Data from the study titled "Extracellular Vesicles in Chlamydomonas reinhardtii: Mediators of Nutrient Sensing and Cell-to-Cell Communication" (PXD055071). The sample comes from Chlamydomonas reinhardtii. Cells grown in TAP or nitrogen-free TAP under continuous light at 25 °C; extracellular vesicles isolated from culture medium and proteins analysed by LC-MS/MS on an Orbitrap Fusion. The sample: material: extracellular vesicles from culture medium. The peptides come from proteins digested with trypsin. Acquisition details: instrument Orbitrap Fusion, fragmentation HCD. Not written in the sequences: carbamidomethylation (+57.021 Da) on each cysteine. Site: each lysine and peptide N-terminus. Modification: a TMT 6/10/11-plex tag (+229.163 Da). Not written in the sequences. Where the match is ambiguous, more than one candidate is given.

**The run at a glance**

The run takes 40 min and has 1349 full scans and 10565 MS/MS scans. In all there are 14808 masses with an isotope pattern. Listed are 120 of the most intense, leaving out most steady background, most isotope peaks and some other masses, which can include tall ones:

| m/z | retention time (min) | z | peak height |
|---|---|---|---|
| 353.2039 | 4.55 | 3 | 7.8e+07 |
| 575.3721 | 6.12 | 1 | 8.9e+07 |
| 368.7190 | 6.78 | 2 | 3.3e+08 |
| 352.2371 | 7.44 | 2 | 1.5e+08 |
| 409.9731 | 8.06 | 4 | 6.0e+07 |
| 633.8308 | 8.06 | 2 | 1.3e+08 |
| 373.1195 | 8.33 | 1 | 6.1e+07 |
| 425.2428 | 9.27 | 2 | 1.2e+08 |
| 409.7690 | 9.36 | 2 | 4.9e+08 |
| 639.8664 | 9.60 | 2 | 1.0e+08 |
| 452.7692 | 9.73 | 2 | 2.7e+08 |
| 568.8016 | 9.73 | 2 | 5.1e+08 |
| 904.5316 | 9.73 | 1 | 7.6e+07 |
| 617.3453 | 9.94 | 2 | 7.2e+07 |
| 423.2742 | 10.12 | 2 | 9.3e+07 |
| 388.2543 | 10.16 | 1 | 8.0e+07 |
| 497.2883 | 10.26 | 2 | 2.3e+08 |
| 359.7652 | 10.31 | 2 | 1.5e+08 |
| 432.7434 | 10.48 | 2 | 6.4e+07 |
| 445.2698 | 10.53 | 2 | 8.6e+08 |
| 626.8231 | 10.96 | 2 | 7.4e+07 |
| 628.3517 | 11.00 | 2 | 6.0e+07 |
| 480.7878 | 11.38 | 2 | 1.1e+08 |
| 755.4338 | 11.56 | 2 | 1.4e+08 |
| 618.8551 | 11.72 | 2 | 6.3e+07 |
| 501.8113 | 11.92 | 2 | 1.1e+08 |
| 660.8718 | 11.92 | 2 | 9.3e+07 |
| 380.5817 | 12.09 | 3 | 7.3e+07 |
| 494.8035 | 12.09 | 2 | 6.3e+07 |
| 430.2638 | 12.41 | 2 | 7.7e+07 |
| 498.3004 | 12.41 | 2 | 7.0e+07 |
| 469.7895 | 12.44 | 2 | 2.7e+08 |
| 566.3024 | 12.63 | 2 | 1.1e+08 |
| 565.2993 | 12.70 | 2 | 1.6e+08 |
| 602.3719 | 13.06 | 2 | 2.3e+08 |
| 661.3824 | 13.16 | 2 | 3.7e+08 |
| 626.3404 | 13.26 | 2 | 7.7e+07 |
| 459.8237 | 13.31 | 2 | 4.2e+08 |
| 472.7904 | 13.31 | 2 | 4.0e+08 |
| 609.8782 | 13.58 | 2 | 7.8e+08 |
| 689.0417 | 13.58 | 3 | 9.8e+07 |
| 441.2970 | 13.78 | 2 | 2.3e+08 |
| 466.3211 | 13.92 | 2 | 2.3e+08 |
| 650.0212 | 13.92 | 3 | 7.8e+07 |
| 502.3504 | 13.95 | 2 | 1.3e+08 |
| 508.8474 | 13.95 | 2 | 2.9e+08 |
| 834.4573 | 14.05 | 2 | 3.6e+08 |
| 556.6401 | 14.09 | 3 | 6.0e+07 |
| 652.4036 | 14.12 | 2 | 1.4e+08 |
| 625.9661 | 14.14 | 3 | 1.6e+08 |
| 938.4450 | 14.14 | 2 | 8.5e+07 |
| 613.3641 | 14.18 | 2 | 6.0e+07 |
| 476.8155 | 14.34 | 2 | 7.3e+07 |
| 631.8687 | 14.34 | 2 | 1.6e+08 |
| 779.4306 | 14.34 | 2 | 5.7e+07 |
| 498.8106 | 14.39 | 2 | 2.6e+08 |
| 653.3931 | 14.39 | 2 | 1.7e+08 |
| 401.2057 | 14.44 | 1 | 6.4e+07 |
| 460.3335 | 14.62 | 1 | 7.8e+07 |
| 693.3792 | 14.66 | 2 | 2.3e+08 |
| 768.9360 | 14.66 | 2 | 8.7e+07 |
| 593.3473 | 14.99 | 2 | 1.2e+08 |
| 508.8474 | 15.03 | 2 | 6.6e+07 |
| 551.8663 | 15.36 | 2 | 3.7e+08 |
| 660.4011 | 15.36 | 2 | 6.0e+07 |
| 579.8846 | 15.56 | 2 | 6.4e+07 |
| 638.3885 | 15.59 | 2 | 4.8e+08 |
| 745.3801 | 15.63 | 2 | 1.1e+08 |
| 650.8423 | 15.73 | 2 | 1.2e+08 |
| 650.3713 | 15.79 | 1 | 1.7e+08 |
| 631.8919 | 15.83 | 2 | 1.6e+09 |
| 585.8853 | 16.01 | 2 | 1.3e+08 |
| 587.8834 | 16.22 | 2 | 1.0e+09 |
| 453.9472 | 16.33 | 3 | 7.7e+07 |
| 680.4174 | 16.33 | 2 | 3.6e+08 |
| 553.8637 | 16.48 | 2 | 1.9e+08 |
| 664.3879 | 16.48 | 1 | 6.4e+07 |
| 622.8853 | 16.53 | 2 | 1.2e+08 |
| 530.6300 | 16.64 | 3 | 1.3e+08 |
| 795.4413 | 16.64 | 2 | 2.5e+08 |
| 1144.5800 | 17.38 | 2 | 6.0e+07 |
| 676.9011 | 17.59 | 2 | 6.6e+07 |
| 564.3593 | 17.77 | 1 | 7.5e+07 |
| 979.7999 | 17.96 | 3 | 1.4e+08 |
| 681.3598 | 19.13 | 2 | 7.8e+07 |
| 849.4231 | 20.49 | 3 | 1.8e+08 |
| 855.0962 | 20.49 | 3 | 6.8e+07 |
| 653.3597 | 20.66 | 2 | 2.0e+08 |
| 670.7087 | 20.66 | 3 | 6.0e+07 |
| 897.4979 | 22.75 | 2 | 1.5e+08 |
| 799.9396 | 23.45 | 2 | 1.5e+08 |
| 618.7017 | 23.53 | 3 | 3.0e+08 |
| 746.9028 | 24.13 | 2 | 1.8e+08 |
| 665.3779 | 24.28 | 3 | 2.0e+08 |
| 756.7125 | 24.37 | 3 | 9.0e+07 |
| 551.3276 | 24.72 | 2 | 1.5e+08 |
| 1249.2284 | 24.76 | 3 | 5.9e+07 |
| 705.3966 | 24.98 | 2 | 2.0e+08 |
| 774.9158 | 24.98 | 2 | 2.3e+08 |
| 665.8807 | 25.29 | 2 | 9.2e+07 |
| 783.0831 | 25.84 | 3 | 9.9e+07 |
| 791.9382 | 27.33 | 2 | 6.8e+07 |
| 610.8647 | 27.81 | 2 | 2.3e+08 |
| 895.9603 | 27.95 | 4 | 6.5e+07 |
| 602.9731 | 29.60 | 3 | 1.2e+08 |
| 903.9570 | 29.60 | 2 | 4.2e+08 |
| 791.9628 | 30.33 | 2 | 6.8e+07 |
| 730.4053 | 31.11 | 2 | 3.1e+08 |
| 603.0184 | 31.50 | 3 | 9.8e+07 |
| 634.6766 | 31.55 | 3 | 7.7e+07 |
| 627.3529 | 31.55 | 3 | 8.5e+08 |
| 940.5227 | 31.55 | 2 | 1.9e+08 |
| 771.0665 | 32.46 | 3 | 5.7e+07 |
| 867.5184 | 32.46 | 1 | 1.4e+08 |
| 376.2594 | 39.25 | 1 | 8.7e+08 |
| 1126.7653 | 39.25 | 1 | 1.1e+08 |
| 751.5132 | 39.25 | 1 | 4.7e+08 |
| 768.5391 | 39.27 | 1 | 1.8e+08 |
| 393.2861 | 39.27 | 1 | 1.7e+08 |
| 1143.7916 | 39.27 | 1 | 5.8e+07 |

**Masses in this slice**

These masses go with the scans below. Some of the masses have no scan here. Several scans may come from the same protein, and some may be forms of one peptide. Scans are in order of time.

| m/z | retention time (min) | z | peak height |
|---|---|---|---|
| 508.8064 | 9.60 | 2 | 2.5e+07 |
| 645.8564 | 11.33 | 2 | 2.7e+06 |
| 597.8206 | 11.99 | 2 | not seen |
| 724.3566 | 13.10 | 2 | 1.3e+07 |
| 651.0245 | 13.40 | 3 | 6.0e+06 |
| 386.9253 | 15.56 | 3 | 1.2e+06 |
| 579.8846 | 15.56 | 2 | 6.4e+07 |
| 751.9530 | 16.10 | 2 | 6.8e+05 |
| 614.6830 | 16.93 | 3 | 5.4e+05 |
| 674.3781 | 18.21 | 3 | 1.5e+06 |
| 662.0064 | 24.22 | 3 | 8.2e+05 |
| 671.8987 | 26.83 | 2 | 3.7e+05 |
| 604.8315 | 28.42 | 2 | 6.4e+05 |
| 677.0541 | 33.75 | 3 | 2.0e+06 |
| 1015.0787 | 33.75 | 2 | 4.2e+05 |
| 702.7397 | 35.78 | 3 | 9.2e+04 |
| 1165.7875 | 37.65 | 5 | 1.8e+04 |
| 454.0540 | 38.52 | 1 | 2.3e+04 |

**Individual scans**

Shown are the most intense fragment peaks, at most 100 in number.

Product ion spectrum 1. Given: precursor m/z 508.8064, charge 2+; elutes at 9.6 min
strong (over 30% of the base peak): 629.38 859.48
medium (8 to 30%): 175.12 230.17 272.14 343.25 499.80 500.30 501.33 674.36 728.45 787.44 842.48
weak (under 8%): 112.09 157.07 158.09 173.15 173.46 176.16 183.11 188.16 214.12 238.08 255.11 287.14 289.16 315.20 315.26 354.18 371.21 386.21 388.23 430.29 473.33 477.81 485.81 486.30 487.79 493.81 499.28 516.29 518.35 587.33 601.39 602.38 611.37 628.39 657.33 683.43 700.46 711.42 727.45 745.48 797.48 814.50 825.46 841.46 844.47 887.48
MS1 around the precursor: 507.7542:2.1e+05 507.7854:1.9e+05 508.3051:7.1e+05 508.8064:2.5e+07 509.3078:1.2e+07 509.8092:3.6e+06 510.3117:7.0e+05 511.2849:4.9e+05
Potential peptides:
* LSAQVNR, 99%
From: C-type lectin domain-containing protein (CHLRE_03g155750v5, A0A2K3DW02)
Peak identities: 175.12: y1, 289.16: y2, 388.23: y3, 516.29: y4, 587.33: y5, 674.36: y6, 343.25: b1, 430.29: b2, 501.33: b3, 629.38: b4, 728.45: b5, 158.09: y1-NH3, 272.14: y2-NH3, 371.21: y3-NH3, 657.33: y6-NH3, 611.37: b4-H2O, 711.42: b5-NH3, 315.26: a1, 473.33: a3, 601.39: a4, 700.46: a5, 499.80: parent-H2O++, 500.30: parent-NH3++, 214.12: VN internal, 287.14: SAQ internal, 386.21: SAQV internal, 112.09: R-NH3 immonium, 230.17: intact tag

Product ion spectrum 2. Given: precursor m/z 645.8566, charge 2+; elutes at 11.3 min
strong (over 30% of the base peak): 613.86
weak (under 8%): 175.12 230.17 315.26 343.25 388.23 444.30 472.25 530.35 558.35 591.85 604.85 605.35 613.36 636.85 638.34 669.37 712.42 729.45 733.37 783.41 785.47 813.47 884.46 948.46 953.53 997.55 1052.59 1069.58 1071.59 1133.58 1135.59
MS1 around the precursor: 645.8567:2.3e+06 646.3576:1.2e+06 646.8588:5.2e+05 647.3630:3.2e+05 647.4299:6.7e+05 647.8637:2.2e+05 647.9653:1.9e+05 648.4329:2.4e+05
Potential peptides:
* LTNPGTM(+15.99)GVR, 90%
From: Presenilin (CHLRE_02g078858v5, A0A2K3E0E4)
Peak identities: 175.12: y1, 733.37: y7, 948.46: y9, 343.25: b1, 444.30: b2, 558.35: b3, 712.42: b5, 813.47: b6, 669.37: y7-CH4SO, 783.41: y8-CH4SO, 884.46: y9-CH4SO, 953.53: b8-CH4SO, 1052.59: b9-CH4SO, 315.26: a1, 530.35: a3, 785.47: a6, 613.86: parent-CH4SO++, 636.85: parent-H2O++, 230.17: intact tag

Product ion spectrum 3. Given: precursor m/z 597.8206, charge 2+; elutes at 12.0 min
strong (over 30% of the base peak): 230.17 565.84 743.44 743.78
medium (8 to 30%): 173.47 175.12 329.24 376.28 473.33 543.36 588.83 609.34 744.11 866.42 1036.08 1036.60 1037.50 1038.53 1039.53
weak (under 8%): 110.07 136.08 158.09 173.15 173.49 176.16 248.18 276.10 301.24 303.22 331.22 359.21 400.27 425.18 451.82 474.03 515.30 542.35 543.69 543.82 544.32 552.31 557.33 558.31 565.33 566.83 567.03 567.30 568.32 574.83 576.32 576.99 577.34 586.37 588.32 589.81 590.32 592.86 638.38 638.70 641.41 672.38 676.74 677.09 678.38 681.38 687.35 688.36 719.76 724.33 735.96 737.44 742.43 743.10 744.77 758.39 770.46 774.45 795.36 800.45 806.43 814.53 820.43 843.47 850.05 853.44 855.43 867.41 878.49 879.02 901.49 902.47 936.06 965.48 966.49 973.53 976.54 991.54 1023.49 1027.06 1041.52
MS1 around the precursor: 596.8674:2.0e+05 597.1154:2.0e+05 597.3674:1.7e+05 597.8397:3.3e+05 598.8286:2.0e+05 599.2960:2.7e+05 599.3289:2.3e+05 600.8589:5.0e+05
Potential peptides:
* VAAAVEM(+31.99)SR, 40%
* another sequence or form, 60%
From: Uncharacterized protein (CHLRE_11g475150v5, A8JFQ9), if the peptide is right
Peak identities: 175.12: y1, 425.18: y3, 724.33: y6, 795.36: y7, 866.42: y8, 329.24: b1, 400.27: b2, 542.35: b4, 641.41: b5, 770.46: b6, 158.09: y1-NH3, 301.24: a1, 230.17: intact tag

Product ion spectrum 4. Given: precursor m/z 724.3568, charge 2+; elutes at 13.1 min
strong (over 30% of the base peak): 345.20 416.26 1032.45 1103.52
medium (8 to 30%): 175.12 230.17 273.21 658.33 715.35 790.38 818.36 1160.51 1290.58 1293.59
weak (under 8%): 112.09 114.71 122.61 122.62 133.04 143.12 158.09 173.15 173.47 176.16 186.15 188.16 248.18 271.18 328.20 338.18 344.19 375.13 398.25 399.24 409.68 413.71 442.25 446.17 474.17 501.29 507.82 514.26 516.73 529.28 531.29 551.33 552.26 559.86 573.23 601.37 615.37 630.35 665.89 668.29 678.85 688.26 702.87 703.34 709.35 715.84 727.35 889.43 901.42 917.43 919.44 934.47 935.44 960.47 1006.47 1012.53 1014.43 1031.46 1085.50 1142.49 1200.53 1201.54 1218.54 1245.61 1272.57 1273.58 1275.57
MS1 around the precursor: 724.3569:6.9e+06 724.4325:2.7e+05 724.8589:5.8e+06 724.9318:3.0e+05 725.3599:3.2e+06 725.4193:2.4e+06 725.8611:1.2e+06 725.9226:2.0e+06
Potential peptides:
* DPSECVDAGLR, 99%
From: C-type lectin domain-containing protein (CHLRE_03g155750v5, A0A2K3DW02)
Peak identities: 175.12: y1, 416.26: y4, 531.29: y5, 790.38: y7, 919.44: y8, 1006.47: y9, 1103.52: y10, 552.26: y10++, 345.20: b1, 442.25: b2, 529.28: b3, 658.33: b4, 818.36: b5, 917.43: b6, 1032.45: b7, 1160.51: b9, 1273.58: b10, 158.09: y1-NH3, 271.18: y2-NH3, 328.20: y3-NH3, 398.25: y4-H2O, 399.24: y4-NH3, 514.26: y5-NH3, 901.42: y8-H2O, 1085.50: y10-H2O, 1014.43: b7-H2O, 1142.49: b9-H2O, 501.29: a3, 889.43: a6, 715.35: parent-H2O++, 715.84: parent-NH3++, 375.13: CVD internal, 446.17: CVDA internal, 474.17: PSEC internal, 573.23: PSECV internal, 688.26: PSECVD internal, 112.09: R-NH3 immonium, 133.04: C(cam) immonium, 230.17: intact tag

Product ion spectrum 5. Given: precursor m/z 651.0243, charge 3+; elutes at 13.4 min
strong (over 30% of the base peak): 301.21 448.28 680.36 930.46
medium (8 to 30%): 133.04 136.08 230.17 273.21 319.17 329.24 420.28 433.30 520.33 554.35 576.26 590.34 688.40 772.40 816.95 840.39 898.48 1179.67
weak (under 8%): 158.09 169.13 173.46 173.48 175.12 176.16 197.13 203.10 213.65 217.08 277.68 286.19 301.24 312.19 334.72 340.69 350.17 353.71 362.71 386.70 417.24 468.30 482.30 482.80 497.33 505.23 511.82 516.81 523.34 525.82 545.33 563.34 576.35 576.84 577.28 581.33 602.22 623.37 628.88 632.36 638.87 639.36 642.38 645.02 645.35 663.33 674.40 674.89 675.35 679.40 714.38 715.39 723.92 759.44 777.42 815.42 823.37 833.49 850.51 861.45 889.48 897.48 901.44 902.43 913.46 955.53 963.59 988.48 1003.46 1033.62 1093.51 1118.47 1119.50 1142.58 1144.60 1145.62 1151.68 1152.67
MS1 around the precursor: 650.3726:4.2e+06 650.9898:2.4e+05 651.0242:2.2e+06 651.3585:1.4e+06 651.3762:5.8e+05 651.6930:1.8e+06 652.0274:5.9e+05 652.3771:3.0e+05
Potential peptides:
* VRPGGPGLSEPVAADSGR, 99%
From: Presenilin (CHLRE_02g078858v5, A0A2K3E0E4)
Peak identities: 175.12: y1, 319.17: y3, 505.23: y5, 675.35: y7, 772.40: y8, 386.70: y8++, 901.44: y9, 988.48: y10, 329.24: b1, 850.51: b7, 963.59: b8, 482.30: b8++, 525.82: b9++, 1179.67: b10, 590.34: b10++, 638.87: b11++, 688.40: b12++, 723.92: b13++, 759.44: b14++, 816.95: b15++, 158.09: y1-NH3, 417.24: b7-NH3++, 516.81: b9-H2O++, 581.33: b10-H2O++, 301.24: a1, 1151.68: a10, 645.02: parent-H2O+++, 645.35: parent-NH3+++, 230.17: intact tag, 482.80: b8++ 13C

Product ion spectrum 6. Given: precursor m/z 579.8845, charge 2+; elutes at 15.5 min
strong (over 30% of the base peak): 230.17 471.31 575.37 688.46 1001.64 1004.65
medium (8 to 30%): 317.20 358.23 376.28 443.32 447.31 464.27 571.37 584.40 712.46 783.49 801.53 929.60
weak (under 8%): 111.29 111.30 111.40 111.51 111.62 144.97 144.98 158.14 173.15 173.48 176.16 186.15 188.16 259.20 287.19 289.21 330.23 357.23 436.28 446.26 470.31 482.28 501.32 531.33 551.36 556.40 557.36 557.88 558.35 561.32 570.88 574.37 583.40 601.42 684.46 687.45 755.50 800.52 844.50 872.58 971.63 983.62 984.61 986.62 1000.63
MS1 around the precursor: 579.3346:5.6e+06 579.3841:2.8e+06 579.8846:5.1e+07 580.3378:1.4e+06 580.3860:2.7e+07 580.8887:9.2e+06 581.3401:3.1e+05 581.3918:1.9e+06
Potential peptides:
* GAIIQAK, 98%
From: Small ribosomal subunit protein uS5 (CHLRE_01g039250v5, A0A2K3E794)
Peak identities: 376.28: y1, 447.31: y2, 575.37: y3, 688.46: y4, 801.53: y5, 872.58: y6, 287.19: b1, 358.23: b2, 471.31: b3, 584.40: b4, 712.46: b5, 783.49: b6, 557.36: y3-H2O, 558.35: y3-NH3, 259.20: a1, 330.23: a2, 443.32: a3, 556.40: a4, 684.46: a5, 755.50: a6, 570.88: parent-H2O++, 571.37: parent-NH3++, 230.17: intact tag

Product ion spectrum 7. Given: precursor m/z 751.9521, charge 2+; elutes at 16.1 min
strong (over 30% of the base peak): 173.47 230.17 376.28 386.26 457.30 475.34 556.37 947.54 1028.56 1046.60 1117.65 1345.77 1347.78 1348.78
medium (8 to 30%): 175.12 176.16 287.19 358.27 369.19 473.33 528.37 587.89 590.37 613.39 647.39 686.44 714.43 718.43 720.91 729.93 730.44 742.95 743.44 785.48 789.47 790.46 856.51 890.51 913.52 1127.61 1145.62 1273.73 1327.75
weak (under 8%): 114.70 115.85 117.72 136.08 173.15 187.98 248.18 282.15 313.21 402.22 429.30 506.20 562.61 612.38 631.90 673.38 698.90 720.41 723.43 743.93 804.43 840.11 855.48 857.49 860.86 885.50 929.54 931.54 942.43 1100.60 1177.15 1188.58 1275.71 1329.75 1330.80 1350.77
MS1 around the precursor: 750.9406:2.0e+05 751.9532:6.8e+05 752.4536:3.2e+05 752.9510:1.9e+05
Potential peptides:
* GVAVGTAAGDVK, 99%
From: Small-subunit processome Utp12 domain-containing protein (CHLRE_12g538500v5, A0A2K3D5C1)
Peak identities: 376.28: y1, 475.34: y2, 590.37: y3, 647.39: y4, 718.43: y5, 789.47: y6, 890.51: y7, 947.54: y8, 1046.60: y9, 1117.65: y10, 287.19: b1, 386.26: b2, 457.30: b3, 556.37: b4, 613.39: b5, 714.43: b6, 785.48: b7, 856.51: b8, 913.52: b9, 1028.56: b10, 929.54: y8-H2O, 358.27: a2, 429.30: a3, 528.37: a4, 686.44: a6, 742.95: parent-H2O++, 743.44: parent-NH3++, 230.17: intact tag

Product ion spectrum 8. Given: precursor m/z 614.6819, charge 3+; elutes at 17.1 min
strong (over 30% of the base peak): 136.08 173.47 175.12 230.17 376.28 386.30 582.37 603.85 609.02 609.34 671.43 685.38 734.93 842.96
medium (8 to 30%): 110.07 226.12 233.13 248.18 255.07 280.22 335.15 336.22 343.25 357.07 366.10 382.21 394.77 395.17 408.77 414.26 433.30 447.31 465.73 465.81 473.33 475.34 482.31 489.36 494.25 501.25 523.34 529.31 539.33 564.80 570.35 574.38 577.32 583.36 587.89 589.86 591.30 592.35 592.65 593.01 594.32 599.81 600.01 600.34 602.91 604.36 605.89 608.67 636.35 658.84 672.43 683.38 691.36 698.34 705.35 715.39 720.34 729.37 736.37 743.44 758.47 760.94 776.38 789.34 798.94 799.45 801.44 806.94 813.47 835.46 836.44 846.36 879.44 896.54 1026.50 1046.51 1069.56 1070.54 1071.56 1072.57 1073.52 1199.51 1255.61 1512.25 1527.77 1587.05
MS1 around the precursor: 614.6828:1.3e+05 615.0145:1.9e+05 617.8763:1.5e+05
Potential peptides:
* KQTFNEYVQAR, 99%
From: Uncharacterized protein (CHLRE_07g351000v5, A0A2K3DLB1)
Peak identities: 175.12: y1, 636.35: y5, 879.44: y7, 1026.50: y8, 1255.61: y10, 408.77: b3++, 482.31: b4++, 539.33: b5++, 603.85: b6++, 685.38: b7++, 734.93: b8++, 798.94: b9++, 608.67: parent-H2O+++, 609.02: parent-NH3+++, 136.08: Y immonium, 230.17: intact tag, 799.45: b9++ 13C

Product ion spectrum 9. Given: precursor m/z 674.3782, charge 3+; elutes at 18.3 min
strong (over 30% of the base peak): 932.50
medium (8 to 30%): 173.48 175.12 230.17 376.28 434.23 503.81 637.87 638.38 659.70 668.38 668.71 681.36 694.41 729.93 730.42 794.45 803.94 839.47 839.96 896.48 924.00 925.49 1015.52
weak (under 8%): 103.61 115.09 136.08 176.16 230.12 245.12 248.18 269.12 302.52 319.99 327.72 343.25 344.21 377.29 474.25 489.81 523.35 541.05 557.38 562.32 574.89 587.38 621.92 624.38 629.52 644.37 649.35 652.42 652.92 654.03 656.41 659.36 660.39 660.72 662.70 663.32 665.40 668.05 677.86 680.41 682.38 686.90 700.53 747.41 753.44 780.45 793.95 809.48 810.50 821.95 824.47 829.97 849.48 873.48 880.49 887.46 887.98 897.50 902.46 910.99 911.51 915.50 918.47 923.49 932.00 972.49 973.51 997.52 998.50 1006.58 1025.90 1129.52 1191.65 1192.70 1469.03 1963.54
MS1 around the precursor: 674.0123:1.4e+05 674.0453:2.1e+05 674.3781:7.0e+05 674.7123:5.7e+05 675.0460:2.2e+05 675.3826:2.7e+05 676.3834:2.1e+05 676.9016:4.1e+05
Potential peptides:
* NAFSKPGNLAEATSR, 99%
From: PRA1 family protein (CHLRE_01g012500v5, A0A2K3E5J8)
Peak identities: 175.12: y1, 434.23: y4, 747.41: y7, 918.47: y9, 1015.52: y10, 686.90: y11++, 730.42: y12++, 803.94: y13++, 839.47: y14++, 344.21: b1, 562.32: b3, 649.35: b4, 503.81: b5++, 637.87: b8++, 694.41: b9++, 729.93: b10++, 794.45: b11++, 829.97: b12++, 880.49: b13++, 924.00: b14++, 245.12: y2-NH3, 997.52: y10-H2O, 998.50: y10-NH3, 915.50: b14-NH3++, 668.38: parent-H2O+++, 668.71: parent-NH3+++, 269.12: PGN internal, 230.17: intact tag

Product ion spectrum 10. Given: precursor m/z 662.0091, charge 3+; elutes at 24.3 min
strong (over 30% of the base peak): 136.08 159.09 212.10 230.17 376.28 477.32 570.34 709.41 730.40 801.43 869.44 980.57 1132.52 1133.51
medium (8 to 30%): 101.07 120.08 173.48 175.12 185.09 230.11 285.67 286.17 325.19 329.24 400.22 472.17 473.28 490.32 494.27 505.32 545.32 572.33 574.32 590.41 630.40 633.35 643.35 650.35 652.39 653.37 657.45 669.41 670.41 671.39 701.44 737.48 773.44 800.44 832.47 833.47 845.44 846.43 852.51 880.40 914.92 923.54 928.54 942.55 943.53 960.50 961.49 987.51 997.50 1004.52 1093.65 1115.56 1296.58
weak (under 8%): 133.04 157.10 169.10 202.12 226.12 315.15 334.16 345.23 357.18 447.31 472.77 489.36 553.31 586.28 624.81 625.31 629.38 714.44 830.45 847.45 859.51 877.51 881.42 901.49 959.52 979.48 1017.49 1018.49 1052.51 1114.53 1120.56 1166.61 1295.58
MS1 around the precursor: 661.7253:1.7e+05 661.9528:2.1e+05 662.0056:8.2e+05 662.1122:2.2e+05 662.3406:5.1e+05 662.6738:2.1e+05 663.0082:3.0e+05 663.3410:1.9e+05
Potential peptides:
* VTDAGGAWQCGFEK, 90%
From: Uncharacterized protein (CHLRE_02g142206v5, A0A2K3E4D4)
Peak identities: 376.28: y1, 505.32: y2, 652.39: y3, 709.41: y4, 869.44: y5, 997.50: y6, 329.24: b1, 545.32: b3, 730.40: b6, 801.43: b7, 987.51: b8, 1115.56: b9, 979.48: y6-H2O, 773.44: a7, 315.15: GAW internal, 101.07: Q immonium, 120.08: F immonium, 133.04: C(cam) immonium, 159.09: W immonium, 230.17: intact tag

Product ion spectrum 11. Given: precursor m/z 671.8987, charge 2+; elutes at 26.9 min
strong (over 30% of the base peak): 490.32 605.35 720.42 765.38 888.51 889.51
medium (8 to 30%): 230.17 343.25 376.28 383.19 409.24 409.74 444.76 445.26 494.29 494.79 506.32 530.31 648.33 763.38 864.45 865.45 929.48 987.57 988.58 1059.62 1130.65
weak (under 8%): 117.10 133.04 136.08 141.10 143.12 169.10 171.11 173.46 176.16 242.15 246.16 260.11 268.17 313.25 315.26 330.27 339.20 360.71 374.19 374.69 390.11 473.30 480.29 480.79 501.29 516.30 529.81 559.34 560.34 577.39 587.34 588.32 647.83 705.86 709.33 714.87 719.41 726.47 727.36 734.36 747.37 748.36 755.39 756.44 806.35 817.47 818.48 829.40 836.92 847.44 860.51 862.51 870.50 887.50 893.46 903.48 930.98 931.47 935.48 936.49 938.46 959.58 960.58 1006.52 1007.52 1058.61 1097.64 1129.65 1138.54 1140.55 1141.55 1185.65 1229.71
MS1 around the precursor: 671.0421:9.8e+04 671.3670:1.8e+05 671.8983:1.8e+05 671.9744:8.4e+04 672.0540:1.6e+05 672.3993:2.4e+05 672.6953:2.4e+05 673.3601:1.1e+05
Potential peptides:
* AAEVVGLIDAR, 80%
* another sequence or form, 20%
From: Carboxypeptidase (CHLRE_01g011300v5, A0A2K3E5K9), if the peptide is right
Peak identities: 246.16: y2, 587.34: y5, 501.29: b3, 756.44: b6, 1097.64: b9, 473.30: a3, 230.17: intact tag

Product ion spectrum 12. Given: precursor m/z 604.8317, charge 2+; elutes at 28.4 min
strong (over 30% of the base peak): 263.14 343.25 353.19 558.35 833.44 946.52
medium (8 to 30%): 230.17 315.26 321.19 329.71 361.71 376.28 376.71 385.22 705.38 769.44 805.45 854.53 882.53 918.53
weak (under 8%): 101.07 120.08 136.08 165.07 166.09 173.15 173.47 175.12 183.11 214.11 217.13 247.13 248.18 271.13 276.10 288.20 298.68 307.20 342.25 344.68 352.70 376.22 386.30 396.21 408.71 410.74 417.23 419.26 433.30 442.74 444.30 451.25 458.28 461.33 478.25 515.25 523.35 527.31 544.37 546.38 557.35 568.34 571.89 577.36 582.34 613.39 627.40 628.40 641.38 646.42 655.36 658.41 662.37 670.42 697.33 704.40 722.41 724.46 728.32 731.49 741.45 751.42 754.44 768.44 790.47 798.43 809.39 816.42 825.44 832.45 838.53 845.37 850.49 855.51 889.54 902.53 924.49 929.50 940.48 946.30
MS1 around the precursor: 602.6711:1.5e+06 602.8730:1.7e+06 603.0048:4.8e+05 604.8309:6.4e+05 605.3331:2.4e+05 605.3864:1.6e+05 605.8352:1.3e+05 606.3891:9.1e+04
Potential peptides:
* ITNM(+15.99)QIPF, 99%
From: C-type lectin domain-containing protein (CHLRE_03g155750v5, A0A2K3DW02)
Peak identities: 166.09: y1, 263.14: y2, 376.22: y3, 343.25: b1, 444.30: b2, 558.35: b3, 705.38: b4, 833.44: b5, 946.52: b6, 641.38: b4-CH4SO, 769.44: b5-CH4SO, 816.42: b5-NH3, 882.53: b6-CH4SO, 929.50: b6-NH3, 315.26: a1, 805.45: a5, 918.53: a6, 276.10: M(+15.99)Q internal, 101.07: Q immonium, 120.08: F immonium, 230.17: intact tag

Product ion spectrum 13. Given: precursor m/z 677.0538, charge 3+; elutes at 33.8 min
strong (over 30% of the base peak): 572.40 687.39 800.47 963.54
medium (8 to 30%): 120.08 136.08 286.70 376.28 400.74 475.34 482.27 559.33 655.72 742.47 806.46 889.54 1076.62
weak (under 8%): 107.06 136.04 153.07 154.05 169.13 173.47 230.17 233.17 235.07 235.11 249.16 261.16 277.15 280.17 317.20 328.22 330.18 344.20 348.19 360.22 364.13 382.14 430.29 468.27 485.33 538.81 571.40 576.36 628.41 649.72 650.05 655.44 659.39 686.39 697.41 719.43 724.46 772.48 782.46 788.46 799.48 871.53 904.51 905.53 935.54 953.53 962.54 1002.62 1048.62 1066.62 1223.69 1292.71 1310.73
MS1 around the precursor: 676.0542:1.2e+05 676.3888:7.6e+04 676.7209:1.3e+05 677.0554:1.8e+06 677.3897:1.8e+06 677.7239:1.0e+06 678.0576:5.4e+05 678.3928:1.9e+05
Potential peptides:
* SLEQIYLFSM(+15.99)PVK, 99%
From: Small ribosomal subunit protein uS5 (CHLRE_01g039250v5, A0A2K3E794)
Peak identities: 376.28: y1, 475.34: y2, 572.40: y3, 286.70: y3++, 719.43: y4, 360.22: y4++, 806.46: y5, 953.53: y6, 1066.62: y7, 317.20: b1, 430.29: b2, 559.33: b3, 687.39: b4, 800.47: b5, 963.54: b6, 1076.62: b7, 1223.69: b8, 1310.73: b9, 328.22: y4-CH4SO++, 742.47: y5-CH4SO, 788.46: y5-H2O, 889.54: y6-CH4SO, 468.27: y6-H2O++, 1002.62: y7-CH4SO, 782.46: b5-H2O, 1292.71: b9-H2O, 659.39: a4, 772.48: a5, 935.54: a6, 1048.62: a7, 655.72: parent-CH4SO+++, 233.17: LF-CO internal, 235.07: SM(+15.99) internal, 235.11: FS internal, 249.16: IY-CO internal, 261.16: LF internal, 277.15: IY internal, 330.18: LFS-H2O internal, 348.19: LFS internal, 364.13: FSM(+15.99)-H2O internal, 382.14: FSM(+15.99) internal, 120.08: F immonium, 136.08: Y immonium, 230.17: intact tag

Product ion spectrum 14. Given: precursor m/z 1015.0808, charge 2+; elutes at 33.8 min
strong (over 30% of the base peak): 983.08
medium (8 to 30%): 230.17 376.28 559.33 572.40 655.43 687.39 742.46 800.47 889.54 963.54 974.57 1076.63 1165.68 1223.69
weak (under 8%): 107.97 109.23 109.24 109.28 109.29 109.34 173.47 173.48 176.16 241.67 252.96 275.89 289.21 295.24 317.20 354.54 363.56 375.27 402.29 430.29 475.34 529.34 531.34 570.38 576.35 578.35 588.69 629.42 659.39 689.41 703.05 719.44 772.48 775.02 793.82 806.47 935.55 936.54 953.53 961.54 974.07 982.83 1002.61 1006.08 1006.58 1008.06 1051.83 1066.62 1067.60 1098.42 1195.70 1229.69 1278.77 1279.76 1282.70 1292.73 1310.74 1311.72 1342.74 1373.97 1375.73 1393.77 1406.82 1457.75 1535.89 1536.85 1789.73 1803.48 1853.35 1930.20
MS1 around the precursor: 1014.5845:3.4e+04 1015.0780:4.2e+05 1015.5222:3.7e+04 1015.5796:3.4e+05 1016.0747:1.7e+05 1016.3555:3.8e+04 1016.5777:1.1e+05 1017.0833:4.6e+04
Same neutral mass as scan 13, in a different charge state and at about the same time. Shared peaks include scan 13's b9, y1, y2, y3, y4, y5, y6 and y7.
Potential peptides:
* SLEQIYLFSM(+15.99)PVK, 99%
From: Small ribosomal subunit protein uS5 (CHLRE_01g039250v5, A0A2K3E794)
Peak identities: 376.28: y1, 475.34: y2, 572.40: y3, 719.44: y4, 806.47: y5, 953.53: y6, 1066.62: y7, 1229.69: y8, 317.20: b1, 430.29: b2, 559.33: b3, 687.39: b4, 800.47: b5, 963.54: b6, 1076.63: b7, 1223.69: b8, 1310.74: b9, 1457.75: b10, 655.43: y4-CH4SO, 742.46: y5-CH4SO, 889.54: y6-CH4SO, 1002.61: y7-CH4SO, 1165.68: y8-CH4SO, 1278.77: y9-CH4SO, 1406.82: y10-CH4SO, 289.21: a1, 402.29: a2, 531.34: a3, 659.39: a4, 772.48: a5, 935.55: a6, 983.08: parent-CH4SO++, 1006.08: parent-H2O++, 1006.58: parent-NH3++, 230.17: intact tag, 1279.76: y9-CH4SO 13C

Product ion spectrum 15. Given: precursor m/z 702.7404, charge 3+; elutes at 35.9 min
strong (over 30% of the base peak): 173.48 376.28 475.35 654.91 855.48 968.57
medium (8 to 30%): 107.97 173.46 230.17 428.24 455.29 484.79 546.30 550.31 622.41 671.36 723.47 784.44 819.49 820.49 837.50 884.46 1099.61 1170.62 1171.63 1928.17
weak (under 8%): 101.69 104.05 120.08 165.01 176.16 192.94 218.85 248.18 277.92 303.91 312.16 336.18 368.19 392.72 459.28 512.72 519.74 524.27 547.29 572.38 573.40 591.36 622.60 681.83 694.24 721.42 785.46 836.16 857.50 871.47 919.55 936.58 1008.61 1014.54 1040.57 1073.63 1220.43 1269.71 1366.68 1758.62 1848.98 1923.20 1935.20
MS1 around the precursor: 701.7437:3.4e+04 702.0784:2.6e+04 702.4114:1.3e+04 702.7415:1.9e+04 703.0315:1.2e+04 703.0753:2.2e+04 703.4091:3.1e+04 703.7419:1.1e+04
Potential peptides:
* TQPDLAIMAVNTFVK, 99%
From: Beta-adaptin appendage C-terminal subdomain domain-containing protein (CHLRE_11g478156v5, A0A2K3D8H2)
Peak identities: 376.28: y1, 475.35: y2, 622.41: y3, 723.47: y4, 837.50: y5, 936.58: y6, 459.28: b2, 671.36: b4, 784.44: b5, 855.48: b6, 968.57: b7, 1099.61: b8, 1170.62: b9, 1269.71: b10, 819.49: y5-H2O, 820.49: y5-NH3, 919.55: y6-NH3, 104.05: M immonium, 120.08: F immonium, 230.17: intact tag, 1171.63: b9 13C

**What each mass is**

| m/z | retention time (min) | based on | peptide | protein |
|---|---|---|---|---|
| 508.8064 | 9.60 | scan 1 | LSAQVNR | C-type lectin domain-containing protein (A0A2K3DW02) |
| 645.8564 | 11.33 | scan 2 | LTNPGTM(+15.99)GVR | Presenilin (A0A2K3E0E4) |
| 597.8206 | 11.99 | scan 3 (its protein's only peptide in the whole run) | VAAAVEM(+31.99)SR (only a guess) | Uncharacterized protein (A8JFQ9), if the peptide is right (rests on one peptide) |
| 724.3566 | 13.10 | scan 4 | DPSECVDAGLR | C-type lectin domain-containing protein (A0A2K3DW02) |
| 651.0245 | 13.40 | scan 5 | VRPGGPGLSEPVAADSGR | Presenilin (A0A2K3E0E4) |
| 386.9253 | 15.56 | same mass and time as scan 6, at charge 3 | GAIIQAK | Small ribosomal subunit protein uS5 (A0A2K3E794) |
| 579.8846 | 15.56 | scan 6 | GAIIQAK | Small ribosomal subunit protein uS5 (A0A2K3E794) |
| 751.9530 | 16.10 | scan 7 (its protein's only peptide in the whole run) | GVAVGTAAGDVK | Small-subunit processome Utp12 domain-containing protein (A0A2K3D5C1) (rests on one peptide) |
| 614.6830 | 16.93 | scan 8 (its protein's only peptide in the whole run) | KQTFNEYVQAR | Uncharacterized protein (A0A2K3DLB1) (rests on one peptide) |
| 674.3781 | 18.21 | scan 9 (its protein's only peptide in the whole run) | NAFSKPGNLAEATSR | PRA1 family protein (A0A2K3E5J8) (rests on one peptide) |
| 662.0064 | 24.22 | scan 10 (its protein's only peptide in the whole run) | VTDAGGAWQCGFEK | Uncharacterized protein (A0A2K3E4D4) (rests on one peptide) |
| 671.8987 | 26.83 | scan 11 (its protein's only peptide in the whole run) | AAEVVGLIDAR (uncertain) | Carboxypeptidase (A0A2K3E5K9), if the peptide is right (rests on one peptide) |
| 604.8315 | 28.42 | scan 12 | ITNM(+15.99)QIPF | C-type lectin domain-containing protein (A0A2K3DW02) |
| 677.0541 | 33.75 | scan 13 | SLEQIYLFSM(+15.99)PVK | Small ribosomal subunit protein uS5 (A0A2K3E794) |
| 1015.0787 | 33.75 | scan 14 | SLEQIYLFSM(+15.99)PVK | Small ribosomal subunit protein uS5 (A0A2K3E794) |
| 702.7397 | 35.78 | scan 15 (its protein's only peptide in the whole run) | TQPDLAIMAVNTFVK | Beta-adaptin appendage C-terminal subdomain domain-containing protein (A0A2K3D8H2) (rests on one peptide) |
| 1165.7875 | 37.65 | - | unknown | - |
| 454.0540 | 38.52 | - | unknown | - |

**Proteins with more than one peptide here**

- Scans 1, 4 and 12: 3 peptides of C-type lectin domain-containing protein (CHLRE_03g155750v5, A0A2K3DW02). These scans cover residues 60-66, 92-102 and 155-162 of its 629 residues.
- Scans 2 and 5: 2 peptides of Presenilin (CHLRE_02g078858v5, A0A2K3E0E4). These scans cover residues 442-459 and 556-565 of its 724 residues.
- Scans 6, 13 and 14: 2 peptides of Small ribosomal subunit protein uS5 (CHLRE_01g039250v5, A0A2K3E794). These scans cover residues 75-87 and 151-157 of its 286 residues.